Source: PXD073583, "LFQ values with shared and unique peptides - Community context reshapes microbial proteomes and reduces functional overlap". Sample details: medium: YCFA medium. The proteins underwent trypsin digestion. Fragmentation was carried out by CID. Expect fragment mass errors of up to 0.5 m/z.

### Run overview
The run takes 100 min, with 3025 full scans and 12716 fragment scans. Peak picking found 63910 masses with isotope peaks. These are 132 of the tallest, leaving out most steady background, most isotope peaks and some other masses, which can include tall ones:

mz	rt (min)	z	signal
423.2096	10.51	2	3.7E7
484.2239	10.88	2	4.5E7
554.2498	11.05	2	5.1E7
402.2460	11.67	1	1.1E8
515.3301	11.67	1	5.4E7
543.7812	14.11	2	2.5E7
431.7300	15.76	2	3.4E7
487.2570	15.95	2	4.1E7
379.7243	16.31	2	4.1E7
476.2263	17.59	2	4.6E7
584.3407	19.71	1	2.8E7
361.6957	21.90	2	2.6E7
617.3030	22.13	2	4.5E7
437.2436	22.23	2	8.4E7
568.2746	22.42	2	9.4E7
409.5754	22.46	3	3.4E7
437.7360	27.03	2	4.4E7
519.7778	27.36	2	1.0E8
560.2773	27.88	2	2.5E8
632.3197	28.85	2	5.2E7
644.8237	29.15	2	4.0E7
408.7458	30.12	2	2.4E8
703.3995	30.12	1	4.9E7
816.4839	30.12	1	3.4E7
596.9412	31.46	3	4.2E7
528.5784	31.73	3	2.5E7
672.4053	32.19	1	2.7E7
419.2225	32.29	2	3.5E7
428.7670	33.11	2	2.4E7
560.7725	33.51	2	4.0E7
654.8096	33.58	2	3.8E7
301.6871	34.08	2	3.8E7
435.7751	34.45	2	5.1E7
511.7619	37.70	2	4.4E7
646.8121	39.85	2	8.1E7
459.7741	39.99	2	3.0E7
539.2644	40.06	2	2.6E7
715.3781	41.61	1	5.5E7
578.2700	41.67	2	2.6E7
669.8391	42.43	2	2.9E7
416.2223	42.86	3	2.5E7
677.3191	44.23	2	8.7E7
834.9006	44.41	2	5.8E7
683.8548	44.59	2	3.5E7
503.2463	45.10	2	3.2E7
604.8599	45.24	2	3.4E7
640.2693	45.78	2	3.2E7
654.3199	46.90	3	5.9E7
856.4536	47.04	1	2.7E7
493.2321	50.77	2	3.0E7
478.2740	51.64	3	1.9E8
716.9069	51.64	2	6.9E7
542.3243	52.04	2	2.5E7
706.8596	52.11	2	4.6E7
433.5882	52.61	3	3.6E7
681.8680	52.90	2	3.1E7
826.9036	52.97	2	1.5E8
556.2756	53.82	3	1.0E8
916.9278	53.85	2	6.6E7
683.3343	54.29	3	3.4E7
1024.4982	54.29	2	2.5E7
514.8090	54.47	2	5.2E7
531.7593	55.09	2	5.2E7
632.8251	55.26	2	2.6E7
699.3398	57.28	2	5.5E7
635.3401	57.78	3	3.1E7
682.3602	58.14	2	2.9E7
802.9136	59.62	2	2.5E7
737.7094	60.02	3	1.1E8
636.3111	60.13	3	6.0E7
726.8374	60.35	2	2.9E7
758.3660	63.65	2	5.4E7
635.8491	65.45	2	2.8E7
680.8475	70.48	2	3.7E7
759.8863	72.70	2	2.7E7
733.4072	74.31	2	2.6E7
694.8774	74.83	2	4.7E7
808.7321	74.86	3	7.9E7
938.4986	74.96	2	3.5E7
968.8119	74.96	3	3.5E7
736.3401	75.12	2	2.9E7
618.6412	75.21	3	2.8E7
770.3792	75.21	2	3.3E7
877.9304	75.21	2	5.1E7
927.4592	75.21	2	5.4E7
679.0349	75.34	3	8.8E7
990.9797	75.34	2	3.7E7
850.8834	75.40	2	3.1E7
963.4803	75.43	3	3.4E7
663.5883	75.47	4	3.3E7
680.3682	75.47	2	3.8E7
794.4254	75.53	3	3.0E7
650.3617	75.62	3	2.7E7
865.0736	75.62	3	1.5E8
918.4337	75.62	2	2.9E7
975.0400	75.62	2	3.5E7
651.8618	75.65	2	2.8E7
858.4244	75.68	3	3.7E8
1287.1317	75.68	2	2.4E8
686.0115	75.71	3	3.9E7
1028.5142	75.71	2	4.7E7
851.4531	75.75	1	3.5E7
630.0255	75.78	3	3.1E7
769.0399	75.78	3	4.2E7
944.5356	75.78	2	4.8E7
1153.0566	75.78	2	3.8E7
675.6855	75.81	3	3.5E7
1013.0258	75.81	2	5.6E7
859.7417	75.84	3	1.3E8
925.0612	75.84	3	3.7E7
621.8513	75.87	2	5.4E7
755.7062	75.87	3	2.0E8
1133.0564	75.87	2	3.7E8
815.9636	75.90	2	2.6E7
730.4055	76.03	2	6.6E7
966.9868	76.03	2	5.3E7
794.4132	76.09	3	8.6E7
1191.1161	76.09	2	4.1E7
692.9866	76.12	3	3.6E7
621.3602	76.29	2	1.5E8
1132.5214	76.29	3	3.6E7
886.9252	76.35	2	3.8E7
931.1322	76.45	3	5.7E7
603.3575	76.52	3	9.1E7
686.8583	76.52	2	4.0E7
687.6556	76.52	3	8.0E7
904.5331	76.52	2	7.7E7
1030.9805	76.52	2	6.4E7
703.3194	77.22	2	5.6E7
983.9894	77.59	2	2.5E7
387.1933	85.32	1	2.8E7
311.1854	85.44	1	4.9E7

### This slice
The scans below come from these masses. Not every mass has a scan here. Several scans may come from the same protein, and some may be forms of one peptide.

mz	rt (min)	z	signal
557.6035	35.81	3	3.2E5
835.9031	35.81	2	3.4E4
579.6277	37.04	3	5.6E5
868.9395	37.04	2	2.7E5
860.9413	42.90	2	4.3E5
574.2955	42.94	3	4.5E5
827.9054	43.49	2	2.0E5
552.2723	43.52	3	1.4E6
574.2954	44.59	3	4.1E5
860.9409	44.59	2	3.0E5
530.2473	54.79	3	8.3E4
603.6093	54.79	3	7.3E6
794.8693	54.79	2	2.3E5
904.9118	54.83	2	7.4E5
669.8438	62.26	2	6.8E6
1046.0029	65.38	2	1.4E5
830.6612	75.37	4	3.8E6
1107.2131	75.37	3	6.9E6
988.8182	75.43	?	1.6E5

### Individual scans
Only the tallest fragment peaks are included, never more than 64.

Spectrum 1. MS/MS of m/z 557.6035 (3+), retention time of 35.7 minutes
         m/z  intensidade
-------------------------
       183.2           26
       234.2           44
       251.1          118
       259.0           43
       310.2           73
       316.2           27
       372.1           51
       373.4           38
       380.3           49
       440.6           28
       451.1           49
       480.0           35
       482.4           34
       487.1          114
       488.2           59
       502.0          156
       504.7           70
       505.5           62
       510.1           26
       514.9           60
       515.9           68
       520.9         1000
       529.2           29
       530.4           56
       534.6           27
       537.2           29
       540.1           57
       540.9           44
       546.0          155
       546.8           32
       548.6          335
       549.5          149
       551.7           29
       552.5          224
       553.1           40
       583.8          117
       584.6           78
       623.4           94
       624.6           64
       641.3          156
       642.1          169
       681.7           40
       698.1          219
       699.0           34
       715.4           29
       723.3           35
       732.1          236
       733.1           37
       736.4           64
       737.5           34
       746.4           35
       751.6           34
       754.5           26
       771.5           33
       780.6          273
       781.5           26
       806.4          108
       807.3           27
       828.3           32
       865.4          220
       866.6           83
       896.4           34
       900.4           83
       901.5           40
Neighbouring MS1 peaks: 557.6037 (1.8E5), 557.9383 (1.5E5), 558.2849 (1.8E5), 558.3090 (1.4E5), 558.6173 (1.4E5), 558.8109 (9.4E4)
Interpreted peaks:
- y5, 623.4
- y8++ +KEQ, 504.7
- y9++ +S, 548.6
- y10++ +A, 583.8
- y11++ +D, 641.3
- y12++ +L, 698.1
- y13++ +M(+15.99), 771.5
- b4-H2O, 487.1
Top candidate: EM(+15.99)LDASKEQYEALK, probability 99%

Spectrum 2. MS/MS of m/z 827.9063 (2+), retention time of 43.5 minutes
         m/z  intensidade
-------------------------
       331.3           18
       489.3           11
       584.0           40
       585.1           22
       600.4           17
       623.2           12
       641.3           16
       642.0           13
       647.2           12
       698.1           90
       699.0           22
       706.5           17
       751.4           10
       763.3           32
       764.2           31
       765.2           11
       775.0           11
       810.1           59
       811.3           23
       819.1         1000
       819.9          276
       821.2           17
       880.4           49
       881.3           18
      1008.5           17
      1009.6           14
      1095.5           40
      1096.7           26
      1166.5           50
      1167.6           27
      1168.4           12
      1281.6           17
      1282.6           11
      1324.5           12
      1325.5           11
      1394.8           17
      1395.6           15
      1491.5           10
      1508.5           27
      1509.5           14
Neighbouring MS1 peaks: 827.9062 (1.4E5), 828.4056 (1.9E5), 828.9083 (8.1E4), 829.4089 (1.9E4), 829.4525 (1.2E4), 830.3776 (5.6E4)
Against scan 1, the neutral mass is about 15.99 Da lighter. Shared peaks include that scan's y10++ and y12++. Shifted by that mass, divided by the ion's charge: that scan's y13++ to 763.3.
Interpreted peaks:
- y3 +ALK, 331.3
- y6 +QYE, 751.4
- y7 +E, 880.4
- y9 +SK, 1095.5
- y10 +A, 1166.5
- y10++, 584.0
- y12++ +LD, 698.1
- y13++ +M, 763.3
- b6, 647.2
- precursor-H2O++, 819.1
- y7 isotope, 881.3
- y9 isotope, 1096.7
Top candidate: EMLDASKEQYEALK, probability 99%

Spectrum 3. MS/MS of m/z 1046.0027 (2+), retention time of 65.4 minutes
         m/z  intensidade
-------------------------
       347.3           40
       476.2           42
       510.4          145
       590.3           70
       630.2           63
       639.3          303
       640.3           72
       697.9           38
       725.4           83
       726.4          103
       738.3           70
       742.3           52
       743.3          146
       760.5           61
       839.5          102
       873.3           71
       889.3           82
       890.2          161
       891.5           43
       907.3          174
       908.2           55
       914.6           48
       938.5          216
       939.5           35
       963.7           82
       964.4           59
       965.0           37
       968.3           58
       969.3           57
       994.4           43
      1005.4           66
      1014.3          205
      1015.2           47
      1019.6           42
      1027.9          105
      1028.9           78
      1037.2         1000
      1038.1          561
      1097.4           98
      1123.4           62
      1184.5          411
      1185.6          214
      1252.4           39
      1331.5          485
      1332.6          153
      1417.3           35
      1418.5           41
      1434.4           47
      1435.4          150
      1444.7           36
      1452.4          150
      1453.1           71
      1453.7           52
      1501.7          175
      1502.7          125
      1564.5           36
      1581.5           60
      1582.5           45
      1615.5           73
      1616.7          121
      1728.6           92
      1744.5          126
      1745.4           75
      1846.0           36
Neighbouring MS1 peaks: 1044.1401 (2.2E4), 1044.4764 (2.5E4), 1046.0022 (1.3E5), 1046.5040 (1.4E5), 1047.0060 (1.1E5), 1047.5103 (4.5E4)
Interpreted peaks:
- y3 +TVK, 347.3
- y4 +Y, 510.4
- y5 +E, 639.3
- y6 +V, 738.3
- y7 +T, 839.5
- y8 +E, 968.3
- y9 +E, 1097.4
- y10 +S, 1184.5
- y11 +F, 1331.5
- y12 +L, 1444.7
- y13 +G, 1501.7
- y15 +LN, 1728.6
- y16++ +M(+15.99), 938.5
- b4, 476.2
- b5 +N, 590.3
- b7 +GL, 760.5
- b8 +F, 907.3
- b9 +S, 994.4
- b10 +E, 1123.4
- b11 +E, 1252.4
- b13 +TV, 1452.4
- b14 +E, 1581.5
- b15 +Y, 1744.5
- b6-NH3, 630.2
- b7-H2O, 742.3
- b7-NH3, 743.3
- b8-H2O, 889.3
- b8-NH3, 890.2
- b13-H2O, 1434.4
- b13-NH3, 1435.4
- b14-NH3, 1564.5
- precursor-H2O++, 1037.2
- y5 isotope, 640.3
- b8 isotope, 908.2
- y10 isotope, 1185.6
- y11 isotope, 1332.6
- y13 isotope, 1502.7
- b14 isotope, 1582.5
- b15 isotope, 1745.4
Top candidate: TNM(+15.99)LNGLFSEETVEYTVK, probability 99%

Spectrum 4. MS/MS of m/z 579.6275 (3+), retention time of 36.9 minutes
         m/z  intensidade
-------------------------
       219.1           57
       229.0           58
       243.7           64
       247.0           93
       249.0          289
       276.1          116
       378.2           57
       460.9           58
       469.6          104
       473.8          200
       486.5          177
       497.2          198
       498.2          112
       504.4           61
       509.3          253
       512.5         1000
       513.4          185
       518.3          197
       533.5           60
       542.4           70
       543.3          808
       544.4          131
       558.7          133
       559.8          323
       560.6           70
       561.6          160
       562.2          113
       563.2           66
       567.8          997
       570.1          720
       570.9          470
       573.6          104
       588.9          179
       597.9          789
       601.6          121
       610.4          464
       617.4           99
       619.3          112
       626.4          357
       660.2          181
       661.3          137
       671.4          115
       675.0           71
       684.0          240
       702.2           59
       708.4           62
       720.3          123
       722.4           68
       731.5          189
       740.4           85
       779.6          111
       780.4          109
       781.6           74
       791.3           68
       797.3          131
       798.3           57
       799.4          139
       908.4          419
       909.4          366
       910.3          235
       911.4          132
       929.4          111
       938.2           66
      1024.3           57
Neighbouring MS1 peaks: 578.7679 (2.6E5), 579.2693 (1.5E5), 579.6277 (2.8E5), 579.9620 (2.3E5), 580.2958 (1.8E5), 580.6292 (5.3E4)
Interpreted peaks:
- y2 +TR, 276.1
- y4 +PI, 486.5
- y4++, 243.7
- y5 +G, 543.3
- y6 +Q, 671.4
- y7 +Q, 799.4
- y8++ +M(+15.99), 473.8
- y9++ +A, 509.3
- y10++ +T, 559.8
- y11++ +T, 610.4
- y12++ +M(+15.99), 684.0
- y13++ +L, 740.4
- b5, 518.3
- b6 +T, 619.3
- b7 +T, 720.3
- b8 +A, 791.3
- b11++ +M(+15.99)QQ, 597.9
- b12++ +G, 626.4
- b7-H2O, 702.2
- b9-H2O++, 460.9
- b11-H2O++, 588.9
- b12-H2O++, 617.4
- b14-H2O++, 722.4
- b14++ or y13-H2O++, 731.5
- y5 isotope, 544.4
Top candidate: ASVLM(+15.99)TTAM(+15.99)QQGPITR, probability 99%

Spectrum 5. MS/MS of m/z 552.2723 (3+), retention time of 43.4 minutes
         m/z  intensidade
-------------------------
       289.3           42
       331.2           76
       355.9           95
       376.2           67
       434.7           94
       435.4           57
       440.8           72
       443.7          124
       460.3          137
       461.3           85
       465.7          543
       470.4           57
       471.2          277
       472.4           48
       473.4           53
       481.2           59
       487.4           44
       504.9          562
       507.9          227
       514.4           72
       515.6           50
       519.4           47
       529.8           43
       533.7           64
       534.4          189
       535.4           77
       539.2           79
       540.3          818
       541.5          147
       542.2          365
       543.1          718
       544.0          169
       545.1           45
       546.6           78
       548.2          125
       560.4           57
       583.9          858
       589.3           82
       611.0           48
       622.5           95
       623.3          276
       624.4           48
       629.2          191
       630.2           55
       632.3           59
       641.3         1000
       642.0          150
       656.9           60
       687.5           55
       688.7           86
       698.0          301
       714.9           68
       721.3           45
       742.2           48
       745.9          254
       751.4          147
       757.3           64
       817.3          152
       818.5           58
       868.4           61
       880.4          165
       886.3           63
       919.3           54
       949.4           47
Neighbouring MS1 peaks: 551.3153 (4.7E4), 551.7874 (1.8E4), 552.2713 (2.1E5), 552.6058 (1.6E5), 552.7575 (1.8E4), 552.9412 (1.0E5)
Same neutral mass as scan 2, in a different charge state and at about the same time. Recurring here: scan 2's y3, y6, y7, y10++ and y12++.
Interpreted peaks:
- y3 +ALK, 331.2
- y4 +E, 460.3
- y5 +Y, 623.3
- y6 +Q, 751.4
- y7 +E, 880.4
- y7++, 440.8
- y8++ +K, 504.9
- y9++ +S, 548.2
- y10++ +A, 583.9
- y11++ +D, 641.3
- y12++ +L, 698.0
- y12+++, 465.7
- b5, 560.4
- b4-H2O, 471.2
- b5-H2O, 542.2
- b6-H2O, 629.2
- b8-H2O++, 443.7
- b9-H2O++, 507.9
- b10-H2O++, 589.3
- b13-H2O++, 745.9
- y5 isotope, 624.4
- b6-H2O isotope, 630.2
Top candidate: EMLDASKEQYEALK, probability 99%

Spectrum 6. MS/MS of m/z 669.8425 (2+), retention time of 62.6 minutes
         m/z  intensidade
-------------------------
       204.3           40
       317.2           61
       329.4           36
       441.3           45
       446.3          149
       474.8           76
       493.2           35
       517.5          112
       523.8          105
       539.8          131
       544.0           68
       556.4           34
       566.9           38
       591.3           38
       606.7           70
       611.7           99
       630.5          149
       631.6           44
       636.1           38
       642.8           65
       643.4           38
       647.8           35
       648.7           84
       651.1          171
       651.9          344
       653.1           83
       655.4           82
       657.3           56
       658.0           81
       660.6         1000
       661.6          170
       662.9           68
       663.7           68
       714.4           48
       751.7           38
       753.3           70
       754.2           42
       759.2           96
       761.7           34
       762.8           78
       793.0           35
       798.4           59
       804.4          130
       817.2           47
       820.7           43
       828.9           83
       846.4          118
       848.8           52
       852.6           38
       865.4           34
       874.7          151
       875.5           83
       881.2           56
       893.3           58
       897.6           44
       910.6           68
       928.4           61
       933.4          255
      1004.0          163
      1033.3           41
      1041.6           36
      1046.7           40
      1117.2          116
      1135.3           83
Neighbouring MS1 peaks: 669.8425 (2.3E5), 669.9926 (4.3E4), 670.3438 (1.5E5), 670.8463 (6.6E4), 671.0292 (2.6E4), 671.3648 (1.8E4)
Interpreted peaks:
- y2 +GK, 204.3
- y3 +L, 317.2
- y4 +E, 446.3
- y5 +A, 517.5
- y6 +L, 630.5
- y7 +E, 759.2
- y8 +S, 846.4
- y9 +S, 933.4
- y10 +L, 1046.7
- y10++, 523.8
- b4, 493.2
- b8, 893.3
- b7-H2O, 804.4
- a8, 865.4
- precursor-H2O++, 660.6
- y6 isotope, 631.6
Top candidate: EYLSSELAELGK, probability 99%

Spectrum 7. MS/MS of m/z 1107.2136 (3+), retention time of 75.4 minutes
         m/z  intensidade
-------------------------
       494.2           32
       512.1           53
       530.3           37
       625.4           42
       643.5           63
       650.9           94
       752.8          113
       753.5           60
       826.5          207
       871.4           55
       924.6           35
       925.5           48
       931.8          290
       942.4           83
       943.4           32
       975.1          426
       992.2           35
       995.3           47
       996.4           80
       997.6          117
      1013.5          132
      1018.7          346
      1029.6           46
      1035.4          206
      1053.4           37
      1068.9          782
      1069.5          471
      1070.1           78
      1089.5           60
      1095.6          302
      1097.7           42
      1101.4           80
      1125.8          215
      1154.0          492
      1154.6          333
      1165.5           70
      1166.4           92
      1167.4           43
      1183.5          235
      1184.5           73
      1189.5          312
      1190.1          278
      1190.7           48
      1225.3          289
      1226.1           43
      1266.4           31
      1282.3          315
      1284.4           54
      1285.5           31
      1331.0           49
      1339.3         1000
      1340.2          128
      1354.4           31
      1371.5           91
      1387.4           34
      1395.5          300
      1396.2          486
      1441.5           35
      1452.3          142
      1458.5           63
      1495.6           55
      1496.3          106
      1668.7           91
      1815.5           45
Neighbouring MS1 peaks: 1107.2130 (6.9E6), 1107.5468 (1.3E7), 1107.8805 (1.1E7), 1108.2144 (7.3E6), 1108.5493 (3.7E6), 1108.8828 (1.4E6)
Interpreted peaks:
- y10++, 650.9
- y12++ +GF, 752.8
- y15++ +PIF, 931.8
- y16++ +S, 975.1
- y17++ +S, 1018.7
- y18++ +T, 1068.9
- y19++ +I, 1125.8
- y20++ +G, 1154.0
- y21++ +A, 1189.5
- y22++ +A, 1225.3
- y23++ +N, 1282.3
- y24++ +N, 1339.3
- y25++ +I, 1396.2
- y26++ +L, 1452.3
- y27+++ +S, 997.6
- y28+++ +L, 1035.4
- b5, 530.3
- b6 +I, 643.5
- b8 +NN, 871.4
- b9 +A, 942.4
- b10 +A, 1013.5
- b12 +GI, 1183.5
- b14 +TS, 1371.5
- b17 +SPI, 1668.7
- b6-H2O, 625.4
- b9-NH3, 925.5
- b11-NH3, 1053.4
- b12-H2O, 1165.5
- precursor-H2O+++, 1101.4
- b9 isotope, 943.4
- b12 isotope, 1184.5
Top candidate: SELSLINNAAGITSSPIFGFDEDYSQYKPR, probability 99%

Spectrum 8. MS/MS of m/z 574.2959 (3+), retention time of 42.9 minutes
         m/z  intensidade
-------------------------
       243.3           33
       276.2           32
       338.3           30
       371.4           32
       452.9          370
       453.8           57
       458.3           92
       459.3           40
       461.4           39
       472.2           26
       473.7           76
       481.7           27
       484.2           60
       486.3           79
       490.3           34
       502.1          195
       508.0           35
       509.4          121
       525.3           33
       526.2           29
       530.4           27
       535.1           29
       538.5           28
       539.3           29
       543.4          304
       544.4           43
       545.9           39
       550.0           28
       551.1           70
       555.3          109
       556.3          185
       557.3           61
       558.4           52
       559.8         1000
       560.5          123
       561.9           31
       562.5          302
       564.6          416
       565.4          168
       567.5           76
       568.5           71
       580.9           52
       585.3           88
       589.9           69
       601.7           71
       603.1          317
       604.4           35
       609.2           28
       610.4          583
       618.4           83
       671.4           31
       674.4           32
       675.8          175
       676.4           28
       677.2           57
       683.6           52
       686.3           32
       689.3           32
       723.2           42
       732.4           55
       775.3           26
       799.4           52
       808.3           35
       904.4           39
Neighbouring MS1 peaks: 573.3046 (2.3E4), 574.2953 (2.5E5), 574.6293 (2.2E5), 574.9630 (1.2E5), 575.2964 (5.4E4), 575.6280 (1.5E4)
Against scan 4, this peptide measures about 15.99 Da lighter. Shared peaks include scan 4's y4, y5, y6, y7, y8++, y9++, y10++ and y11++. Shifted by that mass, divided by the ion's charge: that scan's b5 to 502.1, b6 to 603.1, b8 to 775.3, b12++ to 618.4, y12++ to 675.8.
Interpreted peaks:
- y2 +TR, 276.2
- y4 +PI, 486.3
- y5 +G, 543.4
- y6 +Q, 671.4
- y7 +Q, 799.4
- y8++ +M(+15.99), 473.7
- y9++ +A, 509.4
- y10++ +T, 559.8
- y11++ +T, 610.4
- y12++ +M, 675.8
- y13++ +L, 732.4
- b5, 502.1
- b6 +T, 603.1
- b8 +TA, 775.3
- b12++, 618.4
- b6-H2O, 585.3
- b7-H2O, 686.3
- b9-H2O++, 452.9
- y5 isotope, 544.4
Top candidate: ASVLMTTAM(+15.99)QQGPITR, probability 99%

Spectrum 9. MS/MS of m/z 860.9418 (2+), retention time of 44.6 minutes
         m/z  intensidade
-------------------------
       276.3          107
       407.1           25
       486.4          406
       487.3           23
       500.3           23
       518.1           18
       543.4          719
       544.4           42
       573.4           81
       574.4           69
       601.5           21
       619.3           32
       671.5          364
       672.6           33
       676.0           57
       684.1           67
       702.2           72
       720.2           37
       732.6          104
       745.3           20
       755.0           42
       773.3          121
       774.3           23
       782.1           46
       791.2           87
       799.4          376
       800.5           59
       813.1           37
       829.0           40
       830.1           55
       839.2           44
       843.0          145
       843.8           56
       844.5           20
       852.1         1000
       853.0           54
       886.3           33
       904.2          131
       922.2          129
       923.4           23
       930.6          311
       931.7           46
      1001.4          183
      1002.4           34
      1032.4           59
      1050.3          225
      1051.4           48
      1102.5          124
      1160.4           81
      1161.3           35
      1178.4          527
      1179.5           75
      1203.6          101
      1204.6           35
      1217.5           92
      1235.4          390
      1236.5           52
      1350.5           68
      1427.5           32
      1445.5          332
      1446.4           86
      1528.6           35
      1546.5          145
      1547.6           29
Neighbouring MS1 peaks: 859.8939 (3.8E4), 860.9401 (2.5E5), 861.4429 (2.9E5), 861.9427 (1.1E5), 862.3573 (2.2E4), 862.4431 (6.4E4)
Same neutral mass as scan 8, at another charge, but 2 min later. A modification may sit on another residue here, which would move the fragments between the two sites. Shared peaks include scan 8's y2, y4, y5, y6, y7, y12++ and y13++.
Interpreted peaks:
- y2 +TR, 276.3
- y4 +PI, 486.4
- y5 +G, 543.4
- y6 +Q, 671.5
- y7 +Q, 799.4
- y8 +M, 930.6
- y9 +A, 1001.4
- y10 +T, 1102.5
- y11 +T, 1203.6
- y12 +M(+15.99), 1350.5
- y12++, 676.0
- y13++ +L, 732.6
- b5, 518.1
- b6 +T, 619.3
- b7 +T, 720.2
- b8 +A, 791.2
- b9 +M, 922.2
- b10 +Q, 1050.3
- b11 +Q, 1178.4
- b12 +G, 1235.4
- b14 +PI, 1445.5
- b15 +T, 1546.5
- b5-H2O, 500.3
- b7-H2O, 702.2
- b8-H2O, 773.3
- b9-H2O, 904.2
- b10-H2O, 1032.4
- b11-H2O, 1160.4
- b12-H2O, 1217.5
- b15-H2O, 1528.6
- precursor-H2O++, 852.1
- y4 isotope, 487.3
- y5 isotope, 544.4
- y6 isotope, 672.6
- b8-H2O isotope, 774.3
- y7 isotope, 800.5
- b9 isotope, 923.4
- y8 isotope, 931.7
- y9 isotope, 1002.4
- b10 isotope, 1051.4
- b11 isotope, 1179.5
- y11 isotope, 1204.6
- b12 isotope, 1236.5
- b14 isotope, 1446.4
- b15 isotope, 1547.6
Top candidate: ASVLM(+15.99)TTAMQQGPITR, probability 99%

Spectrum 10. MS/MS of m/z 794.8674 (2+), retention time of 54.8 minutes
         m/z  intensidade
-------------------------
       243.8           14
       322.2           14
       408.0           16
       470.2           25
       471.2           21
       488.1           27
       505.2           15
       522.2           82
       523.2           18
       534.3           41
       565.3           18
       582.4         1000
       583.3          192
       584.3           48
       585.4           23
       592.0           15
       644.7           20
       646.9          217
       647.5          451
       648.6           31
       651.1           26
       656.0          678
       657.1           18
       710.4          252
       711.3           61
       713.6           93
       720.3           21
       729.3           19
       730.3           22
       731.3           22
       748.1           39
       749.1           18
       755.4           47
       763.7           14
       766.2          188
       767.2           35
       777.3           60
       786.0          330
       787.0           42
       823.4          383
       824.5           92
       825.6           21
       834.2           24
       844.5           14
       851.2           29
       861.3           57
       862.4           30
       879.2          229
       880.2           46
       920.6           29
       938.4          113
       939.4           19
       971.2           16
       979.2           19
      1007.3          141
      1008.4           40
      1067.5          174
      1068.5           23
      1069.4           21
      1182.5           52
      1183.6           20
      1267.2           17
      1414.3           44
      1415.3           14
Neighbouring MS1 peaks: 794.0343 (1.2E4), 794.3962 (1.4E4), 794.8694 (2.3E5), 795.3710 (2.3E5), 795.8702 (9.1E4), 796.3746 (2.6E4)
Interpreted peaks:
- y2 +FR, 322.2
- y4 +PY, 582.4
- y5 +K, 710.4
- y6 +L, 823.4
- y7 +D, 938.4
- y8 +E, 1067.5
- y8++, 534.3
- y9 +D, 1182.5
- y10++ +Q, 656.0
- y11++ +D, 713.6
- b4, 522.2
- b5 +E, 651.1
- b6 +D, 766.2
- b7 +L, 879.2
- b8 +K, 1007.3
- y7-H2O, 920.6
- y10-H2O++, 646.9
- b6-H2O, 748.1
- b7-H2O, 861.3
- a7, 851.2
- precursor-H2O++, 786.0
- b4 isotope, 523.2
- y4 isotope, 583.3
- y5 isotope, 711.3
- b6 isotope, 767.2
- y6 isotope, 824.5
- b7 isotope, 880.2
- y7 isotope, 939.4
- b8 isotope, 1008.4
- y8 isotope, 1068.5
- y9 isotope, 1183.6
Top candidate: YDQDEDLKPYFR, probability 99%

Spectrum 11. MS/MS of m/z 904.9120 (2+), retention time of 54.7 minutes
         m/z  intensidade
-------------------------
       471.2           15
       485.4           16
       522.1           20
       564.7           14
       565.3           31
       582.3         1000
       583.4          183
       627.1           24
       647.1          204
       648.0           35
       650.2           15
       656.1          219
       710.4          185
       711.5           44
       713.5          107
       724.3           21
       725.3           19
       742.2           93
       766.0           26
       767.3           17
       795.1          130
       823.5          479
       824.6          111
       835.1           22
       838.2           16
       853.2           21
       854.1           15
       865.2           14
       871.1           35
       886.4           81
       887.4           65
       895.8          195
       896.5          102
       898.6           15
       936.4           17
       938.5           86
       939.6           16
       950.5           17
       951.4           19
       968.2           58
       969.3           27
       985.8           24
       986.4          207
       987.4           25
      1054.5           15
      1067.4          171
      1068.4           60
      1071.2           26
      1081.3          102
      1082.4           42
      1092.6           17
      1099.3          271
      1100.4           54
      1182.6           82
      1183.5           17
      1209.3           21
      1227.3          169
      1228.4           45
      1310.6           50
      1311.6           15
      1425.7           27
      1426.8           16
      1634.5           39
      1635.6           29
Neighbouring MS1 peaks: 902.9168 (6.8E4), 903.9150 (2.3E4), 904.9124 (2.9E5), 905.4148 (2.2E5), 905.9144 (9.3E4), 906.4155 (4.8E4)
Relative to scan 10, the neutral mass is about 220.09 Da heavier. Recurring here: that scan's y4, y5, y6, y7, y8, y9, y10++ and y11++. Shifted by that mass: scan 10's b4 to 742.2 (b6 here), b6 to 986.4 (b8 here), b7 to 1099.3 (b9 here).
Interpreted peaks:
- y4, 582.3
- y5 +K, 710.4
- y6 +L, 823.5
- y7 +D, 938.5
- y8 +E, 1067.4
- y9 +D, 1182.6
- y10 +Q, 1310.6
- y10++, 656.1
- y11 +D, 1425.7
- y11++, 713.5
- y12++ +Y, 795.1
- b5, 627.1
- b6 +D, 742.2
- b8 +ED, 986.4
- b9 +L, 1099.3
- y4-NH3, 565.3
- b6-H2O, 724.3
- b7-H2O, 853.2
- b8-H2O, 968.2
- b9-H2O, 1081.3
- precursor-H2O++, 895.8
- y4 isotope, 583.4
- y5 isotope, 711.5
- y6 isotope, 824.6
- y7 isotope, 939.6
- b8 isotope, 987.4
- y8 isotope, 1068.4
- b9 isotope, 1100.4
- y9 isotope, 1183.5
- y10 isotope, 1311.6
- y11 isotope, 1426.8
Top candidate: GYYDQDEDLKPYFR, probability 99%

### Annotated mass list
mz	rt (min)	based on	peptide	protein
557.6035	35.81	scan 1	EM(+15.99)LDASKEQYEALK	DUF3160 domain-containing protein (A0A1M6BJ46)
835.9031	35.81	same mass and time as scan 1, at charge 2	EM(+15.99)LDASKEQYEALK	DUF3160 domain-containing protein (A0A1M6BJ46)
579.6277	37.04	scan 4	ASVLM(+15.99)TTAM(+15.99)QQGPITR	DUF3160 domain-containing protein (A0A1M6BJ46)
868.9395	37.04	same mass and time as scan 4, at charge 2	ASVLM(+15.99)TTAM(+15.99)QQGPITR	DUF3160 domain-containing protein (A0A1M6BJ46)
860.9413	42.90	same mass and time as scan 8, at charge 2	ASVLMTTAM(+15.99)QQGPITR	DUF3160 domain-containing protein (A0A1M6BJ46)
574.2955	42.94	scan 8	ASVLMTTAM(+15.99)QQGPITR	DUF3160 domain-containing protein (A0A1M6BJ46)
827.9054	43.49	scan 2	EMLDASKEQYEALK	DUF3160 domain-containing protein (A0A1M6BJ46)
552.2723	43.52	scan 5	EMLDASKEQYEALK	DUF3160 domain-containing protein (A0A1M6BJ46)
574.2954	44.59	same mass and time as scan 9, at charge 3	ASVLM(+15.99)TTAMQQGPITR	DUF3160 domain-containing protein (A0A1M6BJ46)
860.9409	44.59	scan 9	ASVLM(+15.99)TTAMQQGPITR	DUF3160 domain-containing protein (A0A1M6BJ46)
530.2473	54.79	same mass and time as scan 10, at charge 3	YDQDEDLKPYFR	DUF3160 domain-containing protein (A0A1M6BJ46)
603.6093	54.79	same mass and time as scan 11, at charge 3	GYYDQDEDLKPYFR	DUF3160 domain-containing protein (A0A1M6BJ46)
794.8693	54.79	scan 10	YDQDEDLKPYFR	DUF3160 domain-containing protein (A0A1M6BJ46)
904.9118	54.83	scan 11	GYYDQDEDLKPYFR	DUF3160 domain-containing protein (A0A1M6BJ46)
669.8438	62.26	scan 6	EYLSSELAELGK	DUF3160 domain-containing protein (A0A1M6BJ46)
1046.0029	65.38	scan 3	TNM(+15.99)LNGLFSEETVEYTVK	DUF3160 domain-containing protein (A0A1M6BJ46)
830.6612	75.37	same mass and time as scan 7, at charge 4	SELSLINNAAGITSSPIFGFDEDYSQYKPR	DUF3160 domain-containing protein (A0A1M6BJ46)
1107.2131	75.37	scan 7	SELSLINNAAGITSSPIFGFDEDYSQYKPR	DUF3160 domain-containing protein (A0A1M6BJ46)
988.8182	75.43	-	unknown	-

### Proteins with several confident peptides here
- Scans 1, 2, 3, 4, 5, 6, 7, 8, 9, 10 and 11: 7 peptides of DUF3160 domain-containing protein (SAMN02745229_03167, A0A1M6BJ46, Butyrivibrio fibrisolvens). These scans cover residues 79-96, 181-206, 244-287 and 307-322 of its 757 residues.